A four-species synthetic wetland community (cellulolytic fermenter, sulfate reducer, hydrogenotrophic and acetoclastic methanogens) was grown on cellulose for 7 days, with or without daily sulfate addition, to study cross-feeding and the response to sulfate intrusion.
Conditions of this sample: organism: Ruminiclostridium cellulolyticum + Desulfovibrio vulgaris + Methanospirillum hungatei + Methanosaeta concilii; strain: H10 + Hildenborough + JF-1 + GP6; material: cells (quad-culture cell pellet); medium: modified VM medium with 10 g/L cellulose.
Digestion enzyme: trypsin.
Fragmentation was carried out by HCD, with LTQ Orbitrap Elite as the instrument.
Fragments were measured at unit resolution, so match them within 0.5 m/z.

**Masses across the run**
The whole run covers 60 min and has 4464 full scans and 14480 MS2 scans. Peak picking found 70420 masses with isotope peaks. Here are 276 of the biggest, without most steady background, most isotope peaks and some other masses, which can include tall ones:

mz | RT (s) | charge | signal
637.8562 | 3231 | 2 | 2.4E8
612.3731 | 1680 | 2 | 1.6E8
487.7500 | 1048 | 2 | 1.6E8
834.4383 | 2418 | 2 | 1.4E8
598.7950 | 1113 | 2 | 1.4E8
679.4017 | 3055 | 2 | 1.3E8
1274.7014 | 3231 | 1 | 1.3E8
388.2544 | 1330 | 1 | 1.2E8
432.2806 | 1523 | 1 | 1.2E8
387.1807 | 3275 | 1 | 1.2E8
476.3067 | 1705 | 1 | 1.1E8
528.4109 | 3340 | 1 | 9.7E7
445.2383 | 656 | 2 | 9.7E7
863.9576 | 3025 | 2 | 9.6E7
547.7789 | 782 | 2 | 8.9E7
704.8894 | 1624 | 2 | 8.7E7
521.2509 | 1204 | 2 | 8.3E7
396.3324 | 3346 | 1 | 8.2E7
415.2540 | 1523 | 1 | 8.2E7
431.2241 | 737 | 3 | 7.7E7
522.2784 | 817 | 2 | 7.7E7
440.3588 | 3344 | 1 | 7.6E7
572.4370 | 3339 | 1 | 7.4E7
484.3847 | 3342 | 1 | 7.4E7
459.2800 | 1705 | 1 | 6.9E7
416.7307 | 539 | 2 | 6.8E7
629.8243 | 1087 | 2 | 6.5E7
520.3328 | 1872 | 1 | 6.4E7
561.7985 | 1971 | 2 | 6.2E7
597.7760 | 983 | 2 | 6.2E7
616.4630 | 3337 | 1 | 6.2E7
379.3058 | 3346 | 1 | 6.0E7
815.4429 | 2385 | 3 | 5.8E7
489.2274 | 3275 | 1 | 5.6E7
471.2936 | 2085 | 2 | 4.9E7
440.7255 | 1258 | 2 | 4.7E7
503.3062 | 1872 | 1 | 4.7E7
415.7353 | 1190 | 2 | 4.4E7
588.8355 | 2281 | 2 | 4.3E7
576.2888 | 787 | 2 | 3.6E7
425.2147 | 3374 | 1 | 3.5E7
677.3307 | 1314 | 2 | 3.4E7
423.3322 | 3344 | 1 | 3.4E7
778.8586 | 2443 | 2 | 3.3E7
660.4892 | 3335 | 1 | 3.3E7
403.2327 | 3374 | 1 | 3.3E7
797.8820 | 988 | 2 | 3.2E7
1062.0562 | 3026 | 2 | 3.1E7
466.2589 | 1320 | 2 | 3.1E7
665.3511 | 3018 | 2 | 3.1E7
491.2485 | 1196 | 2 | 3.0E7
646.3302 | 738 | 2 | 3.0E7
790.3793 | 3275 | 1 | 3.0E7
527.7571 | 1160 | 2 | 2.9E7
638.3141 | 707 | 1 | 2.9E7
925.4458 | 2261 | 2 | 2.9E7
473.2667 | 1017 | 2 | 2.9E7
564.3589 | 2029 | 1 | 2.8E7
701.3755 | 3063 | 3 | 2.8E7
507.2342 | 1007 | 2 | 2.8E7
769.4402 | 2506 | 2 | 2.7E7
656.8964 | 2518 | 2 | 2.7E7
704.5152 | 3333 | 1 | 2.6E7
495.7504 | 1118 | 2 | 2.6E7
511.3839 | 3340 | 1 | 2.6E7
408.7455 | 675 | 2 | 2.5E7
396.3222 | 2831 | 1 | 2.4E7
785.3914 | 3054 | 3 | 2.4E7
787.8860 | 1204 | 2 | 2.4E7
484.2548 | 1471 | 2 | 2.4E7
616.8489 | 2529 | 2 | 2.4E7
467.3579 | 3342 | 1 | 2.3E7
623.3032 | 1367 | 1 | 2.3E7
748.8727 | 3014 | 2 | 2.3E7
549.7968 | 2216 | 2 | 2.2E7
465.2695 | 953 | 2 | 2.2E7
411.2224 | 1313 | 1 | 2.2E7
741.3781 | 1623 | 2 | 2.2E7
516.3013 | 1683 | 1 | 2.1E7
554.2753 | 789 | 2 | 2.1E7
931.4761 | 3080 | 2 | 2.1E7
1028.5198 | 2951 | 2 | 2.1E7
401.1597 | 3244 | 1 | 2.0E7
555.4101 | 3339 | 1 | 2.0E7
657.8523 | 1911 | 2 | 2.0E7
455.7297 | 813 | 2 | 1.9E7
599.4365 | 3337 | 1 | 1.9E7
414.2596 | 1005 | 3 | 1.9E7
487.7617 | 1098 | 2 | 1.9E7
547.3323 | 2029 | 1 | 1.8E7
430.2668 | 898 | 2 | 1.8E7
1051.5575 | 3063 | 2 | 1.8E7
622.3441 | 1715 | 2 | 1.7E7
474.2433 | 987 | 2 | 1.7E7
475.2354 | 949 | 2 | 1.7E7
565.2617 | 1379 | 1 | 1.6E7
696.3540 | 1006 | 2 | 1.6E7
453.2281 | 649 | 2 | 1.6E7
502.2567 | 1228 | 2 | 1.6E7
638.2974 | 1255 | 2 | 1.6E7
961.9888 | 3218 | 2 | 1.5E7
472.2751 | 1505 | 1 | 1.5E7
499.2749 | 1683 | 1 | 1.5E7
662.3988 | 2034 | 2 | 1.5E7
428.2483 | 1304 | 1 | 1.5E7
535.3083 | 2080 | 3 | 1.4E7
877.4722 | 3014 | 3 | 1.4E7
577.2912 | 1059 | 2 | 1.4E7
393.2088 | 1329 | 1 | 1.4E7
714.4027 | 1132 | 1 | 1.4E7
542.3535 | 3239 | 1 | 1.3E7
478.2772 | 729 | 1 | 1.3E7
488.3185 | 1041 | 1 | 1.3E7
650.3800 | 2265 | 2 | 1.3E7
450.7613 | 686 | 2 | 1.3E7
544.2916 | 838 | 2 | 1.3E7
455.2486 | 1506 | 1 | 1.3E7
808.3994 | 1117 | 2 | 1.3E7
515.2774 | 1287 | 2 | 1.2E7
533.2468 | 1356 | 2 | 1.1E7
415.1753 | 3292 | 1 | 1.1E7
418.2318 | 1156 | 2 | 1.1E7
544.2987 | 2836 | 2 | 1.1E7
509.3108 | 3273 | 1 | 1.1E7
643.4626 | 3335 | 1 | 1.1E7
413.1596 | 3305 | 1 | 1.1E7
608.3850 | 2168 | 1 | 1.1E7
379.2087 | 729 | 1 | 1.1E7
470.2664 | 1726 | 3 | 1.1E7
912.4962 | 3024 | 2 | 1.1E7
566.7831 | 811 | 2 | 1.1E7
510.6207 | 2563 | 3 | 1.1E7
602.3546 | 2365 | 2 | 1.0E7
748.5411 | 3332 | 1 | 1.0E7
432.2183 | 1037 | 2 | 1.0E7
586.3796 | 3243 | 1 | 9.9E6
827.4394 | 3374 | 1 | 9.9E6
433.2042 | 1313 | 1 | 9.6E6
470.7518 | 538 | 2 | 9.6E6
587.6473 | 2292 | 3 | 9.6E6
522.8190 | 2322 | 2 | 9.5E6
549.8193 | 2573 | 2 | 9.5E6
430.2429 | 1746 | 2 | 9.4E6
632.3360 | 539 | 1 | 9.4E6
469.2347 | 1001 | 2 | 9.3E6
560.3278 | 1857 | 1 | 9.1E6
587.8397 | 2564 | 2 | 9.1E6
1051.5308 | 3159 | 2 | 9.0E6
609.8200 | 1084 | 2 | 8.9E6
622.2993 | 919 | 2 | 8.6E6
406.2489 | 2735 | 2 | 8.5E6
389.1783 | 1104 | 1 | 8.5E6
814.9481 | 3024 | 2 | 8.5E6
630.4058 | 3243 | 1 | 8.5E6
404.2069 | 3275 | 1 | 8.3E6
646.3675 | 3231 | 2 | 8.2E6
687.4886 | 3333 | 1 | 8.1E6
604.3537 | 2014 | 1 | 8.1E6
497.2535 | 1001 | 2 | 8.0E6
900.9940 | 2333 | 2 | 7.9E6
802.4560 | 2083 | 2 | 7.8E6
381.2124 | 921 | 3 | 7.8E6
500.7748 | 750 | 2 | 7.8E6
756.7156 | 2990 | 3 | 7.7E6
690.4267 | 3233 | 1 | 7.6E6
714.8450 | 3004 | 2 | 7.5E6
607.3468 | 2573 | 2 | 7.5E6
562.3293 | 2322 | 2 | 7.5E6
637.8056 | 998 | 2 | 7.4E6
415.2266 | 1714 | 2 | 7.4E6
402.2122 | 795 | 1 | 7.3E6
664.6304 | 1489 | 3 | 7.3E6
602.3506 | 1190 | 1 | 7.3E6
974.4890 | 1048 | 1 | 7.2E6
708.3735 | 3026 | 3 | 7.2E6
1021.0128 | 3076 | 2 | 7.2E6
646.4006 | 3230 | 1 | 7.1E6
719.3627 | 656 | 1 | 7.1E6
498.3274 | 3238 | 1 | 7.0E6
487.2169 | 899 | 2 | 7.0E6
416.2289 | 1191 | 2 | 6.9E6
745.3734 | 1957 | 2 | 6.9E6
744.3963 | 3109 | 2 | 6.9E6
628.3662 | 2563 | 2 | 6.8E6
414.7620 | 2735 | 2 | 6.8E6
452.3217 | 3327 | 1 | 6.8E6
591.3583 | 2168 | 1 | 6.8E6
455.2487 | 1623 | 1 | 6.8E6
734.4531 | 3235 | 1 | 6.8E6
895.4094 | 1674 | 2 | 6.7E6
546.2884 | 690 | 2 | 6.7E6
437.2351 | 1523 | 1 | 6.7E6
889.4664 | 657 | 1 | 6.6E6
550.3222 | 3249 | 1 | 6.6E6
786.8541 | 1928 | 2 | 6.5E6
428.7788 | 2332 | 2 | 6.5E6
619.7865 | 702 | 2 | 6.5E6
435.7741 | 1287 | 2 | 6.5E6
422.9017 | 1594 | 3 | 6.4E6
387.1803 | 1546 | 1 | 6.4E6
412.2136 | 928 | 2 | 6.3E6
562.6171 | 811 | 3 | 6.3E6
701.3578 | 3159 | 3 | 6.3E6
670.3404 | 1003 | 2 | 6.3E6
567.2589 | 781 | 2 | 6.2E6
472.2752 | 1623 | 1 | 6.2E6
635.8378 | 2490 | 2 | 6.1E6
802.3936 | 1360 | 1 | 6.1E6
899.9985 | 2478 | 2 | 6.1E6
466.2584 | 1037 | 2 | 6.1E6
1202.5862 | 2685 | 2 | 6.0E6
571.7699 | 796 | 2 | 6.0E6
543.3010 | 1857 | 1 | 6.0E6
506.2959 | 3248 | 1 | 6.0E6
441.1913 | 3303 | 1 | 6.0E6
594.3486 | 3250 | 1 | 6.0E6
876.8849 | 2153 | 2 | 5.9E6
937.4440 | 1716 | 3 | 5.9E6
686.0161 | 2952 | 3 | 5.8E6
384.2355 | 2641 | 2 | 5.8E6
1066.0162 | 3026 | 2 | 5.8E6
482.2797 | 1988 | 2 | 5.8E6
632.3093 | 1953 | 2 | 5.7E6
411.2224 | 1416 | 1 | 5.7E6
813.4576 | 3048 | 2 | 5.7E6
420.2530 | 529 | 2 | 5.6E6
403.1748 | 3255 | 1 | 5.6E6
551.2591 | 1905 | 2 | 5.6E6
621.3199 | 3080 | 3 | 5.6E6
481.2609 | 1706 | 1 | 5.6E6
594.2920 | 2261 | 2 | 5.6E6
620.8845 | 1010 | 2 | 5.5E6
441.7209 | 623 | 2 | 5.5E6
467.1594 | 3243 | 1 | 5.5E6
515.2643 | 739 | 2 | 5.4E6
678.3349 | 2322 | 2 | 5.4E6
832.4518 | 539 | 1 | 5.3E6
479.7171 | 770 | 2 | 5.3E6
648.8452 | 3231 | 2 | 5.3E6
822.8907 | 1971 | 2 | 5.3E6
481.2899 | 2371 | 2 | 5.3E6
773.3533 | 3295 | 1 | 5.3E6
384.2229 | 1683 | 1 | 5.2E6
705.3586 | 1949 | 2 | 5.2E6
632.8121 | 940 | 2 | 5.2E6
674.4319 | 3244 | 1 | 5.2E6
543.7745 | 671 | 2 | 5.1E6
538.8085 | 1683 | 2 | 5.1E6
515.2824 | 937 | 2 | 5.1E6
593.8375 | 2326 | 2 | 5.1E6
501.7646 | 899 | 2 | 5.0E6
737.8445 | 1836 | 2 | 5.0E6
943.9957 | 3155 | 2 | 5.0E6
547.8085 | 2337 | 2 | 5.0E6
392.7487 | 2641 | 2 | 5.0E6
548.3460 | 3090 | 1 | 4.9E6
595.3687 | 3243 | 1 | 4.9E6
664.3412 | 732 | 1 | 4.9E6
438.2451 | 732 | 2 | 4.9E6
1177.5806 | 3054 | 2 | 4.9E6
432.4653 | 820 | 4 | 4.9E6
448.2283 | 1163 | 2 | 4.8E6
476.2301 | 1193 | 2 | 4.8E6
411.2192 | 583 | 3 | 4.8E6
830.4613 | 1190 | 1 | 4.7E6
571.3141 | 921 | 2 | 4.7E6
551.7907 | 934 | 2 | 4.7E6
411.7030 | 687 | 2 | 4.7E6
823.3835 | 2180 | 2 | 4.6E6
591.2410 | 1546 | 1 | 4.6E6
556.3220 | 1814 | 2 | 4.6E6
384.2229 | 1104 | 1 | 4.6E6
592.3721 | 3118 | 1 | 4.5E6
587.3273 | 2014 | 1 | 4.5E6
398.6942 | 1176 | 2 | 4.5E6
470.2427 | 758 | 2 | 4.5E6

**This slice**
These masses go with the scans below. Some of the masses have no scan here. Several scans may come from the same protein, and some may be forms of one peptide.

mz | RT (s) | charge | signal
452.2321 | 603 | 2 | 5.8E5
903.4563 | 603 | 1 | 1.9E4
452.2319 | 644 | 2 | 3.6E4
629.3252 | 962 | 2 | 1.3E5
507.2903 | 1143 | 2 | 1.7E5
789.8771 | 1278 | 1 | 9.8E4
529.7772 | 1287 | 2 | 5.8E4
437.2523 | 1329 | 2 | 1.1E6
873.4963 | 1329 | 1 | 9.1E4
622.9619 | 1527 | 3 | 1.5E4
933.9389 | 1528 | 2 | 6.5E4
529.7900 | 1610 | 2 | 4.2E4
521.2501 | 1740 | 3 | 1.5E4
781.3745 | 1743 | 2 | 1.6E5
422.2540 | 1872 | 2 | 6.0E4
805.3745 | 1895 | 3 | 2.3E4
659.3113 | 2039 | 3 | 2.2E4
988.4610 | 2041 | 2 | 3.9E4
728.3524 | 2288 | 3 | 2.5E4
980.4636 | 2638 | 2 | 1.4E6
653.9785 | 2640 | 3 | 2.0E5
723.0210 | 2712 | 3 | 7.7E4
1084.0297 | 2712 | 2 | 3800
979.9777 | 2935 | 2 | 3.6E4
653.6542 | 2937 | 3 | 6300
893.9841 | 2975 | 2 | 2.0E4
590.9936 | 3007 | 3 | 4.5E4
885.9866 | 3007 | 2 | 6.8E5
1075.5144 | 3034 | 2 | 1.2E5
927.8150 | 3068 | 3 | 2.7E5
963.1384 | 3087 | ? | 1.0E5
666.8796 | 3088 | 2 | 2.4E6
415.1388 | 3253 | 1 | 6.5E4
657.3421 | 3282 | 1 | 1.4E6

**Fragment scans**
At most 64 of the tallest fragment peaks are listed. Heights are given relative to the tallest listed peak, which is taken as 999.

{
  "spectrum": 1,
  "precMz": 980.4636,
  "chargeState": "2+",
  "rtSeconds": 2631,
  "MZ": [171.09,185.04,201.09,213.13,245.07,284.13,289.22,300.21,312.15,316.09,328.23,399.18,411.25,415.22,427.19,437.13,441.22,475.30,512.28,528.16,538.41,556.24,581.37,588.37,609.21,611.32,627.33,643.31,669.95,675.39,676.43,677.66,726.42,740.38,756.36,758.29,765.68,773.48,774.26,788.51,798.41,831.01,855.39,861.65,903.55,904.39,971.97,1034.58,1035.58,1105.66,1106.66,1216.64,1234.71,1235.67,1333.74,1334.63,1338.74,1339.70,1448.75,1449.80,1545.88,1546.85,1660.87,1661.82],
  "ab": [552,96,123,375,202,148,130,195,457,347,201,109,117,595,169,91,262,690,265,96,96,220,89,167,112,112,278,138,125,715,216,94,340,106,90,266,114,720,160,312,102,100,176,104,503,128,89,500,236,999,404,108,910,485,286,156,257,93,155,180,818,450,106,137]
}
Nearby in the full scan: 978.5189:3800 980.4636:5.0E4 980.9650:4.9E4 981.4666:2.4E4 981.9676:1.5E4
Interpreted peaks:
y11 1105.66
y12 1234.71
y15 1545.88
y15++ 773.48
y7 675.39
y5 475.30
b4 415.22
b2 171.09
y9 903.55
y10 1034.58
y12 isotope 1235.67
y15 isotope 1546.85
y11 isotope 1106.66
b7 726.42
y8 788.51
y13 1333.74
b6 627.33
b5 512.28
y10 isotope 1035.58
y7 isotope 676.43
b3 300.21
b8 855.39
y6 588.37
y13 isotope 1334.63
y14 1448.75
y3 289.22
y9 isotope 904.39
y2-NH3 201.09
y12-H2O 1216.64
y16 1660.87
y16++ 831.01
Peptide: VAEDPDVEAMDISIGEAAK
Match probability: 99%
Protein: Transcription termination/antitermination protein NusA (nusA, B8I6E4)

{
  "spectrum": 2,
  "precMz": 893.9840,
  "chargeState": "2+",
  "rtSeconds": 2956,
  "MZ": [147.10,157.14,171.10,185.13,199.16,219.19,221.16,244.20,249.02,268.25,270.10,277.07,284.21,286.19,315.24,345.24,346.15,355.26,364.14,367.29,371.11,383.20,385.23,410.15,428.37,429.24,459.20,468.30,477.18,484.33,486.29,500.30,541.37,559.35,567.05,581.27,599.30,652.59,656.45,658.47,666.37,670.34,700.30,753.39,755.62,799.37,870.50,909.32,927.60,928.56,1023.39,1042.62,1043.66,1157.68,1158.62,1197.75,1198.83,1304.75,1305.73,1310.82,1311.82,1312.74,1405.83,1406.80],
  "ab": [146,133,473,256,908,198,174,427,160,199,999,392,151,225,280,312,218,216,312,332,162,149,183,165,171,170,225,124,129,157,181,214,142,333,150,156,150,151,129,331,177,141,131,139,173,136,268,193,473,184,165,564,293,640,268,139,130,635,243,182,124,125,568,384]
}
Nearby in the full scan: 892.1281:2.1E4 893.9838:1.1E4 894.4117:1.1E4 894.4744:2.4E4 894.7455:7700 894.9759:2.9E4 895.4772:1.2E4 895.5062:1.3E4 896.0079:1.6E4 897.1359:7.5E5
Interpreted peaks:
b2 277.07
b3 364.14
y3 315.24
b4-H2O 459.20
y12 1310.82
y7 755.62
y4 428.37
a2 249.02
y11++ 599.30
y1 147.10
y5 541.37
y11 1197.75
y11 isotope 1198.83
b4 477.18
y12 isotope 1311.82
Peptide: M[Oxidation]ESIINDNVTLILPAK
Match probability: 98%
Protein: Putative anti-sigma regulatory factor, serine/threonine protein kinase (Ccel_0399, B8I5W7)

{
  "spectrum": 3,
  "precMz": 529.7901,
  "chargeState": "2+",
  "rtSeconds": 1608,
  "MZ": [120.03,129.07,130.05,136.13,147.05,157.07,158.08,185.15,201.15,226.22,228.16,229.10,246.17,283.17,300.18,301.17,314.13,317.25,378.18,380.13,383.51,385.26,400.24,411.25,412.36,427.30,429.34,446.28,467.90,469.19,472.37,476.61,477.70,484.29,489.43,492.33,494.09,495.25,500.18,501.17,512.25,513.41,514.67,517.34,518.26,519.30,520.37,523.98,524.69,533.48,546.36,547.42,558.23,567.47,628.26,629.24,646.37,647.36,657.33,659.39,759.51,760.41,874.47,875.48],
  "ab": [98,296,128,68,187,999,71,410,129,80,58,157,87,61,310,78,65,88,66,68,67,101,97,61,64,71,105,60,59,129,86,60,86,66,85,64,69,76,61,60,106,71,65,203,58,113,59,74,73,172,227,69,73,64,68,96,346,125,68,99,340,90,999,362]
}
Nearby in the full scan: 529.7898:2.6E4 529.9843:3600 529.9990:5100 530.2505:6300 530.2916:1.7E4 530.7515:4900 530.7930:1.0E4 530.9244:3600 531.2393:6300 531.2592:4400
Interpreted peaks:
y8 874.47
a2 157.07
b2 185.15
y8 isotope 875.48
y6 646.37
y7 759.51
b3 300.18
y1-H2O 129.07
y5 517.34
y1 147.05
y2-NH3 229.10
y6 isotope 647.36
a4 385.26
y6-NH3 629.24
y7 isotope 760.41
y3 317.25
y2 246.17
y6-H2O 628.26
y4 446.28
y2-H2O 228.16
y5 isotope 518.26
Peptide: ALDLEAEAVK
Match probability: 99%
Protein: Serine--tRNA ligase (serS, Q72FH6, Nitratidesulfovibrio vulgaris)

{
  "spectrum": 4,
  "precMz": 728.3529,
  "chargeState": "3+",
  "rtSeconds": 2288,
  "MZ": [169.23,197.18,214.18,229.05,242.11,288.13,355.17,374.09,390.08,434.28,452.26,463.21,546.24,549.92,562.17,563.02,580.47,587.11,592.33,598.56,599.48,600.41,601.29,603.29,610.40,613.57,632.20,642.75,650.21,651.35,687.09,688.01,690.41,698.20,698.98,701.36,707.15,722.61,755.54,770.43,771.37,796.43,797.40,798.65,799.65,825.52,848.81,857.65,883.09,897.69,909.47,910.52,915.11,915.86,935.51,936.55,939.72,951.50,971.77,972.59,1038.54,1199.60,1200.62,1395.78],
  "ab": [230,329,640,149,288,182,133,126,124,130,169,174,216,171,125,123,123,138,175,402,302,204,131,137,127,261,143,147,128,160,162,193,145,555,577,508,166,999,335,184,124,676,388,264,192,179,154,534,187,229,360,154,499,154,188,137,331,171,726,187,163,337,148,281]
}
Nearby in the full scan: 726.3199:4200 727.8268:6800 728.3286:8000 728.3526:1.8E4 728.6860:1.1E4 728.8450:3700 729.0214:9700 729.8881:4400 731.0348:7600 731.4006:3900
Interpreted peaks:
prec-H2O+++ 722.61
y17++ 971.77
a2 214.18
y12++ 698.20
y15++ 857.65
y16++ 915.11
y10 1199.60
y13++ 755.54
b2 242.11
y12 1395.78
b16++ 897.69
b7-H2O 770.43
y9++ 549.92
y8 951.50
b4-H2O 452.26
y10 isotope 1200.62
y6 690.41
b3 355.17
y11++ 650.21
y16+++ 610.40
y5 562.17
y3 390.08
Peptide: QILDGM[Oxidation]NPVTFNFKGDNEK
Match probability: 99%
Protein: Peptidase S74 domain-containing protein (Ccel_1515, B8I241)

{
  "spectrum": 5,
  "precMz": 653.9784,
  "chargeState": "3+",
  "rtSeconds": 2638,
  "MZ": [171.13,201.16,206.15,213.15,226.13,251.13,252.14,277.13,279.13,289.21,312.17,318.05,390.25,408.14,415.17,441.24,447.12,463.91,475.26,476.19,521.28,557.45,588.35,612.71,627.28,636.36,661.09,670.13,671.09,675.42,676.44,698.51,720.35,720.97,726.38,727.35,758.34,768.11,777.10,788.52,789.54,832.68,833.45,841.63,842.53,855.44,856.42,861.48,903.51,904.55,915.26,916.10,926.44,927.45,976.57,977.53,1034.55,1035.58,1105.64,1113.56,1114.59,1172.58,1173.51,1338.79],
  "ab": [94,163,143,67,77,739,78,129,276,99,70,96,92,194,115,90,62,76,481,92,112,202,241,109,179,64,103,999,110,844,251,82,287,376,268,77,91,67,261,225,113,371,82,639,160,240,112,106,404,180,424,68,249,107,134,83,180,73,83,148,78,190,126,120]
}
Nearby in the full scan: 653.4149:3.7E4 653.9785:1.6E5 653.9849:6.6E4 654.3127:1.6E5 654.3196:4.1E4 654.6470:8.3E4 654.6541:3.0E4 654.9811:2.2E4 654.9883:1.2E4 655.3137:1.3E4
Same neutral mass as scan 1, in a different charge state and at about the same time. The peaks in common include scan 1's y3, y5, y6, y7, y8, y9, y10 and y11.
Interpreted peaks:
y7 675.42
y5 475.26
y9 903.51
b7 726.38
y7 isotope 676.44
b9 926.44
y6 588.35
b8 855.44
y8 788.52
b11 1172.58
y10 1034.55
y9 isotope 904.55
b6 627.28
y2-NH3 201.16
b11 isotope 1173.51
b4 415.17
y8 isotope 789.54
b8 isotope 856.42
b9 isotope 927.45
y3 289.21
b2 171.13
y5 isotope 476.19
y11 1105.64
b7 isotope 727.35
b9++ 463.91
y10 isotope 1035.58
Peptide: VAEDPDVEAMDISIGEAAK
Match probability: 99%
Protein: Transcription termination/antitermination protein NusA (nusA, B8I6E4)

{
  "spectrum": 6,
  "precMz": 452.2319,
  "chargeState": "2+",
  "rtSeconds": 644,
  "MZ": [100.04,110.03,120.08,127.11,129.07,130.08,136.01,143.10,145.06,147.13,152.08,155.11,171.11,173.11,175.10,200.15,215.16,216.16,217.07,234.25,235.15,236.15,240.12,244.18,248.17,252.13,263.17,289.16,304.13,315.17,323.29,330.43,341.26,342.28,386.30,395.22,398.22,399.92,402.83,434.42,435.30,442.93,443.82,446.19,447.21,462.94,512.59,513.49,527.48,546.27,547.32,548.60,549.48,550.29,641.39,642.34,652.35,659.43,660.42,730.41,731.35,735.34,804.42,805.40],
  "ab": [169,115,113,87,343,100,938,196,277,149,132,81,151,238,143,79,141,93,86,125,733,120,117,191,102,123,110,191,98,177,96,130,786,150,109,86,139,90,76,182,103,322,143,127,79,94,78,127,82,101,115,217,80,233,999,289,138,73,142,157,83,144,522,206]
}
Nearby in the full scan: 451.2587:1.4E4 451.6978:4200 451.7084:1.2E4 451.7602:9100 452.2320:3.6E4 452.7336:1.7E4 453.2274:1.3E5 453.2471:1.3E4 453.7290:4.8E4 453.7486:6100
Interpreted peaks:
y6 641.39
Y immonium 136.01
y3 341.26
a2 235.15
y7 804.42
y1-H2O 129.07
prec-H2O++ 442.93
y7 isotope 805.40
y2 244.18
y1 147.13
b6 660.42
b2 263.17
b5-NH3 546.27
y3-H2O 323.29
y7++ 402.83
Peptide: VYGNEPPK
Match probability: 99%
Protein: cellulase (Ccel_0735, B8I7V7)

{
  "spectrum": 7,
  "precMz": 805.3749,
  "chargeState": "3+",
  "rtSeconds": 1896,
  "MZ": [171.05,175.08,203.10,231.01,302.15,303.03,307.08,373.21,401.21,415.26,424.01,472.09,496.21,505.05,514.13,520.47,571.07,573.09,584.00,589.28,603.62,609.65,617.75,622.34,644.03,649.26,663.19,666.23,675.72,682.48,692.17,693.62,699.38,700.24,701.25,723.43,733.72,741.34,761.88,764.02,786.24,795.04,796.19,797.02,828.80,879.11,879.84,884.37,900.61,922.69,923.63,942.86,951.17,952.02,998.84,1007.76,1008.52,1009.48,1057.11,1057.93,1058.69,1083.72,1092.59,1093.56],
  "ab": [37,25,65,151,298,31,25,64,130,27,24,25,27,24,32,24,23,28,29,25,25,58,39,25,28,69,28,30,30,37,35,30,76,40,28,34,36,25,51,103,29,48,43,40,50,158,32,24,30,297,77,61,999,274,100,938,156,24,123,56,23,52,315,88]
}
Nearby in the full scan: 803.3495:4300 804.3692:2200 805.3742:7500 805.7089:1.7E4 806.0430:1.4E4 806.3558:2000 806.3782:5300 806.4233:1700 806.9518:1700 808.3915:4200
Interpreted peaks:
y16++ 951.17
y17++ 1007.76
y19++ 1092.59
b3 302.15
y15++ 922.69
y14++ 879.11
b2 231.01
b4 401.21
y18++ 1057.11
y12++ 764.02
b18++ or y17-H2O++ 998.84
a2 203.10
y1 175.08
b8-H2O 741.34
y6 884.37
Peptide: TEAVLGSTEQ[Deamidated]TPGEEYRFNER
Match probability: 85%
Other candidates: TEAVLGSTEQTPGEEYRFN[Deamidated]ER (confidence 5%)
These differ only in where the modification sits.
Protein: Transcription termination/antitermination protein NusA (nusA, B8I6E4)

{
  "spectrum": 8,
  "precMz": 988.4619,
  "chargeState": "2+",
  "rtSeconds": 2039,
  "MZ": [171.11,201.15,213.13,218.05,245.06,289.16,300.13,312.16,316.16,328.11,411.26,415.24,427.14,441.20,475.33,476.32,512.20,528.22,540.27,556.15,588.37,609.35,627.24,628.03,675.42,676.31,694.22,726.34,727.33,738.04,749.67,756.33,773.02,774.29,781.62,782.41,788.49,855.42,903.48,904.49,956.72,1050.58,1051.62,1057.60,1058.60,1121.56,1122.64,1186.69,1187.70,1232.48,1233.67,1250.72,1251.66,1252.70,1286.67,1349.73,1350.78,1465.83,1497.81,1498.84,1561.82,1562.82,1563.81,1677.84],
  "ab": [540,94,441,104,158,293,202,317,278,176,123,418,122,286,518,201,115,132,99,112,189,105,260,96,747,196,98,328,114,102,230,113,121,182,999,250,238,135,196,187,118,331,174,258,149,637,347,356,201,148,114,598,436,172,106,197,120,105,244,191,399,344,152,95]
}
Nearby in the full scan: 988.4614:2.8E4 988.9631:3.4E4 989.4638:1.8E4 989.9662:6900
Compared with scan 5, the neutral mass is about 16.00 Da heavier. Shared peaks include scan 5's b7, b8, y3, y5, y6, y7, y8 and y9. Moved by the same mass: that scan's y10 to 1050.58, y11 to 1121.56.
Interpreted peaks:
y15++ 781.62
y7 675.42
y11 1121.56
y12 1250.72
b2 171.11
y5 475.33
y12 isotope 1251.66
b4 415.24
y15 1561.82
y11 isotope 1122.64
y15 isotope 1562.82
y10 1050.58
b7 726.34
y3 289.16
b6 627.24
y8 788.49
b3 300.13
y5 isotope 476.32
y13 1349.73
y7 isotope 676.31
y9 903.48
y6 588.37
y10 isotope 1051.62
b8 855.42
y13 isotope 1350.78
b5 512.20
b7 isotope 727.33
b6-H2O 609.35
y2 218.05
y2-NH3 201.15
Peptide: VAEDPDVEAM[Oxidation]DISIGEAAK
Match probability: 99%
Protein: Transcription termination/antitermination protein NusA (nusA, B8I6E4)

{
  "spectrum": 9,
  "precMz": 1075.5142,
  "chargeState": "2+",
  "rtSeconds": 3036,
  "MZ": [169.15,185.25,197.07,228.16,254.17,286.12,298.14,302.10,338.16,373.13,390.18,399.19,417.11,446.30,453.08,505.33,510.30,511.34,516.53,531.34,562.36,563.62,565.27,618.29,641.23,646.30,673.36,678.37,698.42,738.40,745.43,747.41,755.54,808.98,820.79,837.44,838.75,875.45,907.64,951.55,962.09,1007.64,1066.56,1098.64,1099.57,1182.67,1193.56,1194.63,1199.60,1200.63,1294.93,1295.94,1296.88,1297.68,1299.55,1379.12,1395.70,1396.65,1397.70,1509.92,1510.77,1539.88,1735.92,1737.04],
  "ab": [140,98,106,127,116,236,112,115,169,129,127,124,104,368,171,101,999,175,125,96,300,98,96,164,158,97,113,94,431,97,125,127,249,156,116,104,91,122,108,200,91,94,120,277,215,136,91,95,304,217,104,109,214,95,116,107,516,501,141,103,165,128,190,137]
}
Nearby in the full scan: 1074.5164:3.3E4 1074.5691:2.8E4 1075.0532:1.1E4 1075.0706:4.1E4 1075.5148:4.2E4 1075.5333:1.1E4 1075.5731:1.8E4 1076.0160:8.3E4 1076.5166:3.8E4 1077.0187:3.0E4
Relative to scan 4, this peptide measures about 33.02 Da lighter. Shared peaks include that scan's y3, y5, y10, y12 and y12++.
Interpreted peaks:
b5 510.30
y12 1395.70
y12 isotope 1396.65
y12++ 698.42
y10 1199.60
y5 562.36
y9 1098.64
b7 or y13++ 755.54
y10 isotope 1200.63
y9 isotope 1099.57
y8 or b9 951.55
b5 isotope 511.34
b4 453.08
b3 338.16
b6 641.23
b11-NH3 or y10-NH3 1182.67
y3-NH3 373.13
y3 390.18
prec-H2O++ 1066.56
y6-NH3 673.36
a2 197.07
y7 837.44
y13 1509.92
y4 505.33
b7-NH3 738.40
Peptide: [Gln->pyro-Glu]-QILDGMNPVTFNFKGDNEK
Match probability: 99%
Protein: Peptidase S74 domain-containing protein (Ccel_1515, B8I241)

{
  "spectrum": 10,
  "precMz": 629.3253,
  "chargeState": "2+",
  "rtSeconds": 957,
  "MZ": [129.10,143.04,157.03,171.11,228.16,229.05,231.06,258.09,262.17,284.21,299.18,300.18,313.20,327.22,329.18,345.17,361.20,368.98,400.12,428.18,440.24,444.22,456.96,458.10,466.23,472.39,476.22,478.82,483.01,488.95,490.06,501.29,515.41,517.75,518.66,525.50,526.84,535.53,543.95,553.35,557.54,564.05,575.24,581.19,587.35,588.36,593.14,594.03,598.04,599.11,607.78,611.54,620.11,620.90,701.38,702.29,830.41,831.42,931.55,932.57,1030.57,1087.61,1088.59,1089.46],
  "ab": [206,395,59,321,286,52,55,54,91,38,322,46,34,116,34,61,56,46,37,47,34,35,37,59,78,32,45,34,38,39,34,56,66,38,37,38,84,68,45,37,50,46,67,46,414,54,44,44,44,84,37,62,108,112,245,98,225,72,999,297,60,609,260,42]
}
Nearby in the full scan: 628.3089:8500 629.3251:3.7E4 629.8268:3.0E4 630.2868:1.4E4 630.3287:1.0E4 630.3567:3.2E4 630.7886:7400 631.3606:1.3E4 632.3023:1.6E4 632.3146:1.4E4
Interpreted peaks:
y8 931.55
y10 1087.61
y5 587.35
a2 143.04
a4 299.18
b2 171.11
y8 isotope 932.57
b3 228.16
y10 isotope 1088.59
y6 701.38
y7 830.41
b4 327.22
prec-H2O++ 620.11
y6 isotope 702.29
y2 262.17
y8++ 466.23
y7 isotope 831.42
y9 1030.57
y1-H2O 157.03
y3 361.20
y5 isotope 588.36
b5 428.18
Peptide: AVGVTENPEVSR
Match probability: 99%
Protein: Acetolactate synthase small subunit (Ccel_3436, B8I1T9)

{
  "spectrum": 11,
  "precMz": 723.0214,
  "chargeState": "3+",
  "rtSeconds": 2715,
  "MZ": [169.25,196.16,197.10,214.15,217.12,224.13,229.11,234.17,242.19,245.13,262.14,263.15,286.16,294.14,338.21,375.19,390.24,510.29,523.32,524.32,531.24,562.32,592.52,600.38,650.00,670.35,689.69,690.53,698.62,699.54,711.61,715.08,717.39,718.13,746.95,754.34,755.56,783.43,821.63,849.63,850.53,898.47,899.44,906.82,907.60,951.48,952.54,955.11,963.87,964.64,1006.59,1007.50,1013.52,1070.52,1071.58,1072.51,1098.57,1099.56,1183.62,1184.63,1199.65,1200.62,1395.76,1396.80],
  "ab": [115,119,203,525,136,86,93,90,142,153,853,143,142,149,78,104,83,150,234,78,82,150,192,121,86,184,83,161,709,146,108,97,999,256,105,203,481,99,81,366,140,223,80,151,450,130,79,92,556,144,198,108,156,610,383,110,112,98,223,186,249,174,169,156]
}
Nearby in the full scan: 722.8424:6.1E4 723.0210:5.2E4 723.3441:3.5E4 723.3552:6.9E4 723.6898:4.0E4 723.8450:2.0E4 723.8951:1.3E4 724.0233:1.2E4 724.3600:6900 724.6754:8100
Relative to scan 4, the neutral mass is about 15.99 Da lighter. Recurring here: scan 4's y5, y6, y8, y10, y11++, y12, y12++ and y13++. Shifted by that mass, divided by the ion's charge: that scan's y15++ to 849.63, y17++ to 963.87.
Interpreted peaks:
prec-H2O+++ 717.39
y12++ 698.62
y17++ 963.87
a2 214.15
y13++ 755.56
y15++ 849.63
y10 1199.65
b7-H2O 754.34
y10 isotope 1200.62
y12 1395.76
y6 690.53
y12 isotope 1396.80
b5-NH3 510.29
y5 562.32
b2 242.19
y8 951.48
y9 1098.57
y9 isotope 1099.56
y11++ 650.00
b2-H2O 224.13
y3 390.24
y8 isotope 952.54
b3-NH3 338.21
Peptide: QILDGMNPVTFNFKGDNEK
Match probability: 99%
Protein: Peptidase S74 domain-containing protein (Ccel_1515, B8I241)

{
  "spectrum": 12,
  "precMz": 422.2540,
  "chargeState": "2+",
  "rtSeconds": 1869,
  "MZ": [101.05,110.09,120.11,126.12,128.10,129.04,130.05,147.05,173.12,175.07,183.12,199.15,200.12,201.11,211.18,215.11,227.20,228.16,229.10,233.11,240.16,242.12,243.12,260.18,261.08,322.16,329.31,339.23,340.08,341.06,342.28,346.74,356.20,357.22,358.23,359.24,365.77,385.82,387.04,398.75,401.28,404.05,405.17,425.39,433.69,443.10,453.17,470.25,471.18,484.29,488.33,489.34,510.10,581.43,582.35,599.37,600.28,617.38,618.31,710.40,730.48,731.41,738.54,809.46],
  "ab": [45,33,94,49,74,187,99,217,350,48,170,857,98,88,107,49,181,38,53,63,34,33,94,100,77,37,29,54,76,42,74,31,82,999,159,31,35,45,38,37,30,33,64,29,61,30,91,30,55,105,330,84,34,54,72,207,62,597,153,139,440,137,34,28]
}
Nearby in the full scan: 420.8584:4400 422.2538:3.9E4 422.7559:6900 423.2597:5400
Interpreted peaks:
y3 357.22
a2 199.15
y5 617.38
y6 730.48
y4 488.33
y1 147.05
y5-H2O 599.37
y1-H2O 129.04
b2 227.20
y3 isotope 358.23
y5 isotope 618.31
y6 isotope 731.41
y2 260.18
y2-NH3 243.12
y4 isotope 489.34
b3 356.20
y6++ 365.77
Peptide: LLEMPLK
Match probability: 98%
Protein: Stage 0 sporulation protein A homolog (Ccel_2106, B8I418)

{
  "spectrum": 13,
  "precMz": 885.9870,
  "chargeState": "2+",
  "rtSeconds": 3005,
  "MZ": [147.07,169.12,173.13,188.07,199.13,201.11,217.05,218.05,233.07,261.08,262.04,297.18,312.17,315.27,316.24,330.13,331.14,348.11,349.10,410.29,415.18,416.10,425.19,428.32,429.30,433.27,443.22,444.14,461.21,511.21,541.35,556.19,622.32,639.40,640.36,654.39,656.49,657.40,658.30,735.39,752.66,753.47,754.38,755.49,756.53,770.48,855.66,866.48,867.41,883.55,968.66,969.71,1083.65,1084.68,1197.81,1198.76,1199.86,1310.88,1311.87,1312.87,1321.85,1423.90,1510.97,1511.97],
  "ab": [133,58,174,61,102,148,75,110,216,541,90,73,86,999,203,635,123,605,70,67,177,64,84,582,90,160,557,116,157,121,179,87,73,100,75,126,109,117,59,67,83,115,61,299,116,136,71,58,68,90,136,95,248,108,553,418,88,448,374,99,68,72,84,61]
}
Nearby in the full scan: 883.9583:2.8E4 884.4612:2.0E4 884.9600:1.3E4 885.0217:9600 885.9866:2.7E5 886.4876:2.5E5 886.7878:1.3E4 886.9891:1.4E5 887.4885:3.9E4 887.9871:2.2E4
Compared with scan 2, this peptide measures about 15.99 Da lighter. Shared peaks include scan 2's y1, y3, y4, y5, y7, y11 and y12. Moved by the same mass: that scan's b2 to 261.08, b3 to 348.11, b4 to 461.21.
Interpreted peaks:
y3 315.27
b3-H2O 330.13
b3 348.11
y4 428.32
b4-H2O 443.22
y11 1197.81
b2 261.08
y12 1310.88
y11 isotope 1198.76
y12 isotope 1311.87
y7 755.49
y10 1083.65
a2 233.07
y5 541.35
a4 433.27
b4 461.21
y2-NH3 201.11
y9 968.66
y1 147.07
y6 654.39
b4-H2O isotope 444.14
y7 isotope 756.53
y2 218.05
y10 isotope 1084.68
y9 isotope 969.71
y4 isotope 429.30
b5-H2O 556.19
y14 1510.97
y3-H2O 297.18
y13 1423.90
y4-H2O 410.29
y14 isotope 1511.97
Peptide: MESIINDNVTLILPAK
Match probability: 99%
Protein: Putative anti-sigma regulatory factor, serine/threonine protein kinase (Ccel_0399, B8I5W7)

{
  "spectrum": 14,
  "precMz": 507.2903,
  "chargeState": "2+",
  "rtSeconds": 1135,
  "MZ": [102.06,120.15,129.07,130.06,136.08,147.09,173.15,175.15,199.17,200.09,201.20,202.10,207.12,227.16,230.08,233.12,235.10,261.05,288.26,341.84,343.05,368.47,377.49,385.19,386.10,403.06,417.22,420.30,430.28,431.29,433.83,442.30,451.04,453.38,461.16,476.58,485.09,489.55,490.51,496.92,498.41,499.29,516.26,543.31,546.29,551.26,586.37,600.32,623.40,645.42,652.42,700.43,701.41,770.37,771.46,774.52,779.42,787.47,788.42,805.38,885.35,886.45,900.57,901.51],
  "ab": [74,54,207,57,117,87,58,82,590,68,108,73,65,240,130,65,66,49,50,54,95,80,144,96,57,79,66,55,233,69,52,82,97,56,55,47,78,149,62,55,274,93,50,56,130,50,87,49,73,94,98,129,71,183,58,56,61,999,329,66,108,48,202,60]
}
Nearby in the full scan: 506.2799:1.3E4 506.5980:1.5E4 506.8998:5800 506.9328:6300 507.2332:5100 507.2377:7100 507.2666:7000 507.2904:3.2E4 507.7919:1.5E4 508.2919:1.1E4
Interpreted peaks:
y7 787.47
a2 199.17
y7 isotope 788.42
prec-H2O++ 498.41
b2 227.16
y8 900.57
y7-NH3 770.37
y6 700.43
y8++ 451.04
y4 499.29
y5 586.37
y1 175.15
y6 isotope 701.41
y8 isotope 901.51
y7-NH3 isotope 771.46
y2 288.26
Peptide: ILSNSNPLR
Match probability: 99%
Protein: Peptidase S74 domain-containing protein (Ccel_1515, B8I241)

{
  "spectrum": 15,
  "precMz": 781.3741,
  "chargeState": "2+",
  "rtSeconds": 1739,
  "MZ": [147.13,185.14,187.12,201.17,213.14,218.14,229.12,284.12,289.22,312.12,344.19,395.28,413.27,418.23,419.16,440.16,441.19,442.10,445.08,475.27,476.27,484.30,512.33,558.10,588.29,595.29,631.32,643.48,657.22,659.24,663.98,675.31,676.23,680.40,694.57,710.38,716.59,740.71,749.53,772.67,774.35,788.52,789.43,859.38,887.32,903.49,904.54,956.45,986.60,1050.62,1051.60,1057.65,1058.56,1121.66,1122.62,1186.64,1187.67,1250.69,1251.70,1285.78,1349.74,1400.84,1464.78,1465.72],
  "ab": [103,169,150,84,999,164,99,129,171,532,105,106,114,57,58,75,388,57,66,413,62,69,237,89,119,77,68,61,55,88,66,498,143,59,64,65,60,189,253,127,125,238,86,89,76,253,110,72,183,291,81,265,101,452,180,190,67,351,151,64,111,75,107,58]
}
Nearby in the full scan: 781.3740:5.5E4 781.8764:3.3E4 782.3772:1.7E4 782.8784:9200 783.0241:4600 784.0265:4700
Relative to scan 8, the neutral mass is about 414.18 Da lighter. Shared peaks include scan 8's y6, y7, y8, y9, y10, y11, y12 and y13. Moved by the same mass: that scan's b6 to 213.14 (b2 here), b7 to 312.12 (b3 here), b8 to 441.19 (b4 here).
Interpreted peaks:
b2 213.14
b3 312.12
y7 675.31
y11 1121.66
y5 475.27
b4 441.19
y12 1250.69
y10 1050.62
y9 903.49
y8 788.52
b5 512.33
y11 isotope 1122.62
y3 289.22
a2 185.14
y2 218.14
y12 isotope 1251.70
y7 isotope 676.23
a3 284.12
prec-H2O++ 772.67
b7 774.35
y6 588.29
a4 413.27
y13 1349.74
y9 isotope 904.54
y14 1464.78
y1 147.13
a8 859.38
b6 659.24
y8 isotope 789.43
y2-NH3 201.17
y10 isotope 1051.60
b8 887.32
b9-H2O 956.45
a5 484.30
a6 631.32
y5 isotope 476.27
y14 isotope 1465.72
y4 418.23
b4 isotope 442.10
Peptide: PDVEAM[Oxidation]DISIGEAAK
Match probability: 99%
Protein: Transcription termination/antitermination protein NusA (nusA, B8I6E4)

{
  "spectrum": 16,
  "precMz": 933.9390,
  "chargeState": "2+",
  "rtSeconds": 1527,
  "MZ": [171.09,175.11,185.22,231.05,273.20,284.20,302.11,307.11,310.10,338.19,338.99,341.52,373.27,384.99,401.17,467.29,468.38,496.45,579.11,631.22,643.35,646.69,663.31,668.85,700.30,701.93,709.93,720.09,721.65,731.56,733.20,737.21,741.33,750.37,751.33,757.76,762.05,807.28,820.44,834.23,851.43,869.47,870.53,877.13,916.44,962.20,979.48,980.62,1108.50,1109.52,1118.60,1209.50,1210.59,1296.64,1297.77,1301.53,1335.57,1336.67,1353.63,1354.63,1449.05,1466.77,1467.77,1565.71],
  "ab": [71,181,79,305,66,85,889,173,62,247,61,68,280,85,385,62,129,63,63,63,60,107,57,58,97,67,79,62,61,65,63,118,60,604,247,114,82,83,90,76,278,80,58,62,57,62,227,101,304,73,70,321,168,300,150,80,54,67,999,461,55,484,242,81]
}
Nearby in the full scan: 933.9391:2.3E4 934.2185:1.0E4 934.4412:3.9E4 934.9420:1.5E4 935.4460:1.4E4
Compared with scan 7, this peptide measures about 547.24 Da lighter. Recurring here: that scan's b2, b3, b4 and y1.
Interpreted peaks:
y12 1353.63
b3 302.11
y6 750.37
y13 1466.77
y12 isotope 1354.63
b4 401.17
y10 1209.50
b2 231.05
y9 1108.50
y11 1296.64
a4 373.27
y7 851.43
y2 338.19
y6 isotope 751.33
y13 isotope 1467.77
y8 979.48
y1 175.11
y10 isotope 1210.59
y11 isotope 1297.77
y8 isotope 980.62
b3-H2O 284.20
y14 1565.71
y9 isotope 1109.52
y12-NH3 1336.67
y3 467.29
b8-H2O 741.33
y12-H2O 1335.57
Peptide: TEAVLGSTEQTPGEEYR
Match probability: 99%
Protein: Transcription termination/antitermination protein NusA (nusA, B8I6E4)

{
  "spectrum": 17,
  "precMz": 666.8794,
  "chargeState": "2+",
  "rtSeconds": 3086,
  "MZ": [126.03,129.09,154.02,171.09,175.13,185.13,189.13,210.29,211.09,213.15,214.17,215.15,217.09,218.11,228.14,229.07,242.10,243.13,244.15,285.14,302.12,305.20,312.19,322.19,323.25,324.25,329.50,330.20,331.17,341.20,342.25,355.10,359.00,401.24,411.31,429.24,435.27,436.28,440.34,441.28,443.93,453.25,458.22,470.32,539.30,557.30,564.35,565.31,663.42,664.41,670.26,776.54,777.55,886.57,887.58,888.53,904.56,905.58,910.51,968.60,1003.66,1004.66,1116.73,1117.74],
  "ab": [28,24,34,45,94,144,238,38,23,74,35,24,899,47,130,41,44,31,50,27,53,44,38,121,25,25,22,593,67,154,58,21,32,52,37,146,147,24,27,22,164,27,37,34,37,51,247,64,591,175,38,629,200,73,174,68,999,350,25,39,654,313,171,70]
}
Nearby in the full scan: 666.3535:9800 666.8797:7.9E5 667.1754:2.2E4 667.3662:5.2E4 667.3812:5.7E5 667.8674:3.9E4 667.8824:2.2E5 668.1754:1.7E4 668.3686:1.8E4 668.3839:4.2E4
Interpreted peaks:
y7 904.56
b2 217.09
y8 1003.66
y6 776.54
b3 330.20
y5 663.42
y7 isotope 905.58
y8 isotope 1004.66
y4 564.35
a2 189.13
y6 isotope 777.55
y5 isotope 664.41
y7-NH3 887.58
y9 1116.73
y7-H2O++ 443.93
y3 435.27
b4 429.24
y2 322.19
y1 175.13
y7-H2O 886.57
y9 isotope 1117.74
y7-NH3 isotope 888.53
y4 isotope 565.31
a3 302.12
a4 401.24
b5 557.30
y2-NH3 305.20
b3-H2O 312.19
b6 670.26
b5-H2O 539.30
b4-H2O 411.31
y3 isotope 436.28
Peptide: SEIVQIVEIFR
Match probability: 99%
Protein: Acetolactate synthase small subunit (Ccel_3436, B8I1T9)

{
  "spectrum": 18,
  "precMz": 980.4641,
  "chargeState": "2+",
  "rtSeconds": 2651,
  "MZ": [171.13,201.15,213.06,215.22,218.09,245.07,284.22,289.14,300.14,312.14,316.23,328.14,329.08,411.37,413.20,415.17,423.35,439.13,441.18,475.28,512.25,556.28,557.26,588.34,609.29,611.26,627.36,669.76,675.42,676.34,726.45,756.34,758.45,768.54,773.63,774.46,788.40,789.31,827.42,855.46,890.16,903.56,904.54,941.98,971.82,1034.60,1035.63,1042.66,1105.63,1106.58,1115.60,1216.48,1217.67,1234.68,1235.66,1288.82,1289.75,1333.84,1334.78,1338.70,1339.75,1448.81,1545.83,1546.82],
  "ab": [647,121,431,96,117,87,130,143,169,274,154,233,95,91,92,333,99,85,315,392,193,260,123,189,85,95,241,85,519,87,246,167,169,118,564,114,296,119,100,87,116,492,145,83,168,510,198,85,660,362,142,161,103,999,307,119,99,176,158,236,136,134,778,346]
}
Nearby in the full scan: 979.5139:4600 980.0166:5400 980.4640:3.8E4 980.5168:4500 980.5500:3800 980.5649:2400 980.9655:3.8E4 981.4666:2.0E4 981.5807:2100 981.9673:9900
Same neutral mass as scan 5, in a different charge state and at about the same time. Shared peaks include scan 5's y3, y5, y6, y7, y8, y9, y10 and y11.
Interpreted peaks:
y12 1234.68
y15 1545.83
y11 1105.63
b2 171.13
y15++ 773.63
y7 675.42
y10 1034.60
y9 903.56
y5 475.28
y11 isotope 1106.58
y15 isotope 1546.82
b4 415.17
y12 isotope 1235.66
y8 788.40
b7 726.45
b6 627.36
y10 isotope 1035.63
b5 512.25
y6 588.34
y13 1333.84
b3 300.14
prec-H2O++ 971.82
y13 isotope 1334.78
y9 isotope 904.54
y3 289.14
y14 1448.81
y2-NH3 201.15
y8 isotope 789.31
y2 218.09
a8 827.42
y7 isotope 676.34
b8 855.46
b6-H2O 609.29
Peptide: VAEDPDVEAMDISIGEAAK
Match probability: 99%
Protein: Transcription termination/antitermination protein NusA (nusA, B8I6E4)

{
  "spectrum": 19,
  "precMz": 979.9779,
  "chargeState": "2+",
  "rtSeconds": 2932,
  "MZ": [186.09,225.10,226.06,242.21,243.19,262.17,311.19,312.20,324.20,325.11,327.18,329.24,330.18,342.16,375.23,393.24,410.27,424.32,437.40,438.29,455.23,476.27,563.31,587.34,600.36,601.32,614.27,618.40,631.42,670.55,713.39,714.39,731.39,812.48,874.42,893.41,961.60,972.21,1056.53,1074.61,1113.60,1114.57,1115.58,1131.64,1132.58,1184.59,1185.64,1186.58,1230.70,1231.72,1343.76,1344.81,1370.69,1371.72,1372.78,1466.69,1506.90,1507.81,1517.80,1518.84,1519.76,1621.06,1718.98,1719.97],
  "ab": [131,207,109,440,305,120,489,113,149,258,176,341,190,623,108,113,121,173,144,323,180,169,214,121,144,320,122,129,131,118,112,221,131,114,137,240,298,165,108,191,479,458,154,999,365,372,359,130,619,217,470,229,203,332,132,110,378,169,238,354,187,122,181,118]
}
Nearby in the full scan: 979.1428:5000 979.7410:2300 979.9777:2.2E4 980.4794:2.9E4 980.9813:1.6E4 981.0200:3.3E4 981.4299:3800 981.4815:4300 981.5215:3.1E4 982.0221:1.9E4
Interpreted peaks:
b3-H2O 311.19
y10 1113.60
b2 242.21
y11 1184.59
b3 329.24
y8-H2O++ 438.29
y8 893.41
y13 1517.80
y5 563.31
b2-NH3 225.10
y12 1370.69
b4-H2O 424.32
y4 476.27
b13-NH3 1466.69
y9 1056.53
Peptide: IQSIFWAGYTNDSDTLK
Match probability: 99%
Protein: Threonine synthase (Ccel_1450, B8I1X8)

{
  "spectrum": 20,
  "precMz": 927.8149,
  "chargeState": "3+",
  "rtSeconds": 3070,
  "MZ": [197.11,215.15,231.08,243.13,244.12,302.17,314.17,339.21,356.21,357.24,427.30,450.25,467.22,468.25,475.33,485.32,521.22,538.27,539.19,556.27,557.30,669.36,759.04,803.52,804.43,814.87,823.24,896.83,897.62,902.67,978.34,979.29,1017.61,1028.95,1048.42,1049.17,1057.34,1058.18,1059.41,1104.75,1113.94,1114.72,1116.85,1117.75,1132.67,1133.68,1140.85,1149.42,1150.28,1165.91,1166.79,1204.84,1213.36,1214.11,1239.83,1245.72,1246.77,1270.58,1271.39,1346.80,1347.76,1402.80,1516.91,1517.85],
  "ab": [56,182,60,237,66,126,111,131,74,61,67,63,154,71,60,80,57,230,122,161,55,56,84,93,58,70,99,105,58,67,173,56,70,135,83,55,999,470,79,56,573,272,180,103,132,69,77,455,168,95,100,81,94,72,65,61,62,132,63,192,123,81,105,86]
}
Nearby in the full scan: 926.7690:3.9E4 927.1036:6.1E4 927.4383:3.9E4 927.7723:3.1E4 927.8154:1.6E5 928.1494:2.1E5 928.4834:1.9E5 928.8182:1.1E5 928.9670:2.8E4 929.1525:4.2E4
Interpreted peaks:
y19++ 1057.34
y20++ 1113.94
y21++ 1149.42
b2 243.13
b5-H2O 538.27
y12 1346.80
a2 215.15
y17++ 978.34
b5 556.27
b4-H2O 467.22
y18++ 1028.95
y10 1132.67
y23++ 1270.58
b3-H2O 339.21
y12 isotope 1347.76
y14 1516.91
y16++ 896.83
y15++ 823.24
y22++ 1213.36
y7 803.52
y14 isotope 1517.85
y14++ 759.04
b4 485.32
y9 1017.61
y10 isotope 1133.68
y8 902.67
y11 1245.72
y4 475.33
y7 isotope 804.43
b6 669.36
y20-H2O++ 1104.75
b5 isotope 557.30
Peptide: EINQAIGTYFQGLTLDDVSQLEAKK
Match probability: 99%
Protein: Flagellar protein FliL (Ccel_2040, B8I3P3)

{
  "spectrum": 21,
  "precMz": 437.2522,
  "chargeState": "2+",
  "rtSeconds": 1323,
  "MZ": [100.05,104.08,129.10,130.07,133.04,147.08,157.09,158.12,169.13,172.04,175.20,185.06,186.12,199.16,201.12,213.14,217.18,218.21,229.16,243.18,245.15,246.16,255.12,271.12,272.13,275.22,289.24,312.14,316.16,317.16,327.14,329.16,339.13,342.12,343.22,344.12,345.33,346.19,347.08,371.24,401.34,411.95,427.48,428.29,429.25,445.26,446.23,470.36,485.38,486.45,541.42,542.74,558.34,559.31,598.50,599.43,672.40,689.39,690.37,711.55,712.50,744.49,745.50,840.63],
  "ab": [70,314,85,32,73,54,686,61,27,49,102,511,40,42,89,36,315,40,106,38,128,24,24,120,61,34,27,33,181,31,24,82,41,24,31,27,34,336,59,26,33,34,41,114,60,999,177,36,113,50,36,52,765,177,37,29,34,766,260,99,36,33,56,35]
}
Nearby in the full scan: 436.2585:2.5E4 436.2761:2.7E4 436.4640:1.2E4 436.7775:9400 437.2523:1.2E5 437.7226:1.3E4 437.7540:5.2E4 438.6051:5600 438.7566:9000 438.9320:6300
Interpreted peaks:
y4 445.26
y6 689.39
y5 558.34
a2 157.09
b2 185.06
y3 346.19
M immonium 104.08
y6 isotope 690.37
b3 316.16
y4 isotope 446.23
y5 isotope 559.31
y2-H2O 271.12
prec-H2O++ 428.29
y1 175.20
y3-NH3 329.16
y6-NH3 672.40
y2 289.24
Peptide: ALMIVGNR
Match probability: 99%
Protein: Peptidase S74 domain-containing protein (Ccel_1515, B8I241)

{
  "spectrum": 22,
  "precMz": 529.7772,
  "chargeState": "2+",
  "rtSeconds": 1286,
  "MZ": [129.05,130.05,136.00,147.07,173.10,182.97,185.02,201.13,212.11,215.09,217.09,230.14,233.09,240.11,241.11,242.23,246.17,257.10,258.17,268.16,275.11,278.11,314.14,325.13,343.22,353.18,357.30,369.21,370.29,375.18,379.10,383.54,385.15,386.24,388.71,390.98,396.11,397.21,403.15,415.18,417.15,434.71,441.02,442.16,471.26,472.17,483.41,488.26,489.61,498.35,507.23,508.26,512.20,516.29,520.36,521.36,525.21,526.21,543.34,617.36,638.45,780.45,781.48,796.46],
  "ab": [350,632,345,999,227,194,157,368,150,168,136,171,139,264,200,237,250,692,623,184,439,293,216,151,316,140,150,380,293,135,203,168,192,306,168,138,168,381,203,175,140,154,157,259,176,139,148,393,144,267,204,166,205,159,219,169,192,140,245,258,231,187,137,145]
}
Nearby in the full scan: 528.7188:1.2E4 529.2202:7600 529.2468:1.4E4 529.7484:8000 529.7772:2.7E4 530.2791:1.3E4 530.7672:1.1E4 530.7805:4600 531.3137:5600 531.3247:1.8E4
Interpreted peaks:
y1 147.07
y2-H2O 257.10
y2 275.11
b4-H2O 397.21
b2 201.13
y1-H2O 129.05
b5 543.34
b6-H2O 638.45
a2 173.10
b3 314.14
y3 403.15
b2-H2O 182.97
b5-H2O 525.21
y3-H2O 385.15
b4 415.18
y4 516.29
Peptide: EAITQLQQQ
Match probability: 99%
Protein: Peptidase S74 domain-containing protein (Ccel_1515, B8I241)

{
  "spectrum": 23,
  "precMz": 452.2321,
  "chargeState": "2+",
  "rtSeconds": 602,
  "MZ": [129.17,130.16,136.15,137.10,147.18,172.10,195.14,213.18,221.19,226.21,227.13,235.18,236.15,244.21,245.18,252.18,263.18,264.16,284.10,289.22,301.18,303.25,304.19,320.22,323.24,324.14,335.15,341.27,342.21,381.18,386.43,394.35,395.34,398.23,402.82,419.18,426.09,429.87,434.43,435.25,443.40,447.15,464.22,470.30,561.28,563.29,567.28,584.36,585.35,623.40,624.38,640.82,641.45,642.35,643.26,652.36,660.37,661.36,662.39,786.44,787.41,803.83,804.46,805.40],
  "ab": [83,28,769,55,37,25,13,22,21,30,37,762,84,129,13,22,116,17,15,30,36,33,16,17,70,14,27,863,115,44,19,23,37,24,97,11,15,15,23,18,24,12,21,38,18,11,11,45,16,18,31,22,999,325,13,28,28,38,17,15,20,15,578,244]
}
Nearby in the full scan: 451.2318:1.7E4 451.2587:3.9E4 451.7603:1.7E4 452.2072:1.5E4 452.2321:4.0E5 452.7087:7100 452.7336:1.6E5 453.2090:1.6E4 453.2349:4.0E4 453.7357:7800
The same precursor as scan 6. Shared peaks include scan 6's b2, b6, y1, y2, y3, y6, y7 and y7++.
Interpreted peaks:
y6 641.45
y3 341.27
Y immonium 136.15
a2 235.18
y7 804.46
y6 isotope 642.35
y7 isotope 805.40
y2 244.21
b2 263.18
y7++ 402.82
y1-H2O 129.17
y3-H2O 323.24
y5 584.36
y4 470.30
y1 147.18
y6-NH3 624.38
y2-H2O 226.21
b6 660.37
prec-H2O++ 443.40
y7-NH3 787.41
y5 isotope 585.35
Peptide: VYGNEPPK
Match probability: 99%
Protein: cellulase (Ccel_0735, B8I7V7)

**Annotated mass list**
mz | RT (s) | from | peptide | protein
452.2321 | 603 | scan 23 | VYGNEPPK | cellulase (B8I7V7)
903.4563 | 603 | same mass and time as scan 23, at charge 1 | VYGNEPPK | cellulase (B8I7V7)
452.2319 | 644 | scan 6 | VYGNEPPK | cellulase (B8I7V7)
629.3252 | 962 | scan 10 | AVGVTENPEVSR | Acetolactate synthase small subunit (B8I1T9)
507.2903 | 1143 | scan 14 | ILSNSNPLR | Peptidase S74 domain-containing protein (B8I241)
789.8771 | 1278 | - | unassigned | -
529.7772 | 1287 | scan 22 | EAITQLQQQ | Peptidase S74 domain-containing protein (B8I241)
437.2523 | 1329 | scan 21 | ALMIVGNR | Peptidase S74 domain-containing protein (B8I241)
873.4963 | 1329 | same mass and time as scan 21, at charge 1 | ALMIVGNR | Peptidase S74 domain-containing protein (B8I241)
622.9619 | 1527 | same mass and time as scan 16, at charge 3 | TEAVLGSTEQTPGEEYR | nusA
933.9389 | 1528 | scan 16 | TEAVLGSTEQTPGEEYR | nusA
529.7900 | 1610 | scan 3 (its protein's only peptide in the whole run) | ALDLEAEAVK | serS (rests on one peptide)
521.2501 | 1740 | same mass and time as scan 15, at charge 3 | PDVEAM[Oxidation]DISIGEAAK | nusA
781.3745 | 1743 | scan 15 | PDVEAM[Oxidation]DISIGEAAK | nusA
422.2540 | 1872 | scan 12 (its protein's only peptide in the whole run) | LLEMPLK | Stage 0 sporulation protein A homolog (B8I418) (rests on one peptide)
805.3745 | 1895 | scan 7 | TEAVLGSTEQ[Deamidated]TPGEEYRFNER (site uncertain) | nusA
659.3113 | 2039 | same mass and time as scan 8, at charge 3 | VAEDPDVEAM[Oxidation]DISIGEAAK | nusA
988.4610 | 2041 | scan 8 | VAEDPDVEAM[Oxidation]DISIGEAAK | nusA
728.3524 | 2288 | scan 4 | QILDGM[Oxidation]NPVTFNFKGDNEK | Peptidase S74 domain-containing protein (B8I241)
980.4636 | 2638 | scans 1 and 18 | VAEDPDVEAMDISIGEAAK | nusA
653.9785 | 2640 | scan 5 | VAEDPDVEAMDISIGEAAK | nusA
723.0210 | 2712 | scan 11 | QILDGMNPVTFNFKGDNEK | Peptidase S74 domain-containing protein (B8I241)
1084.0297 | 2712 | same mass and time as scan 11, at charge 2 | QILDGMNPVTFNFKGDNEK | Peptidase S74 domain-containing protein (B8I241)
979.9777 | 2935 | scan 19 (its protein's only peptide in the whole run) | IQSIFWAGYTNDSDTLK | Threonine synthase (B8I1X8) (rests on one peptide)
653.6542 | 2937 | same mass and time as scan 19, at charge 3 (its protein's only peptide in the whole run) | IQSIFWAGYTNDSDTLK | Threonine synthase (B8I1X8) (rests on one peptide)
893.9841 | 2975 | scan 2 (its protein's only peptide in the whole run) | M[Oxidation]ESIINDNVTLILPAK | Putative anti-sigma regulatory factor, serine/threonine protein kinase (B8I5W7) (rests on one peptide)
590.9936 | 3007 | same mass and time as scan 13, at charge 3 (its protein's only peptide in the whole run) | MESIINDNVTLILPAK | Putative anti-sigma regulatory factor, serine/threonine protein kinase (B8I5W7) (rests on one peptide)
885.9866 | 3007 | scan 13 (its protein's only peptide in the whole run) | MESIINDNVTLILPAK | Putative anti-sigma regulatory factor, serine/threonine protein kinase (B8I5W7) (rests on one peptide)
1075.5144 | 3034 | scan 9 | [Gln->pyro-Glu]-QILDGMNPVTFNFKGDNEK | Peptidase S74 domain-containing protein (B8I241)
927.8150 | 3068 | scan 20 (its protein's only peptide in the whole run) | EINQAIGTYFQGLTLDDVSQLEAKK | Flagellar protein FliL (B8I3P3) (rests on one peptide)
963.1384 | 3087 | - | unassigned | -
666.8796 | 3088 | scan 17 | SEIVQIVEIFR | Acetolactate synthase small subunit (B8I1T9)
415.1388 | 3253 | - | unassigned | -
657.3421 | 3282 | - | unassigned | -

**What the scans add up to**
- Scans 1, 5, 7, 8, 15, 16 and 18: 4 peptides of Transcription termination/antitermination protein NusA (nusA, B8I6E4). These scans cover residues 64-82 and 157-177 of its 382 residues.
- Scans 4, 9, 11, 14, 21 and 22: 4 peptides of Peptidase S74 domain-containing protein (Ccel_1515, B8I241). These scans cover residues 474-482, 509-516, 801-819 and 859-867 of its 873 residues.
- Scans 10 and 17: 2 peptides of Acetolactate synthase small subunit (Ccel_3436, B8I1T9). These scans cover residues 35-46 and 100-110 of its 169 residues.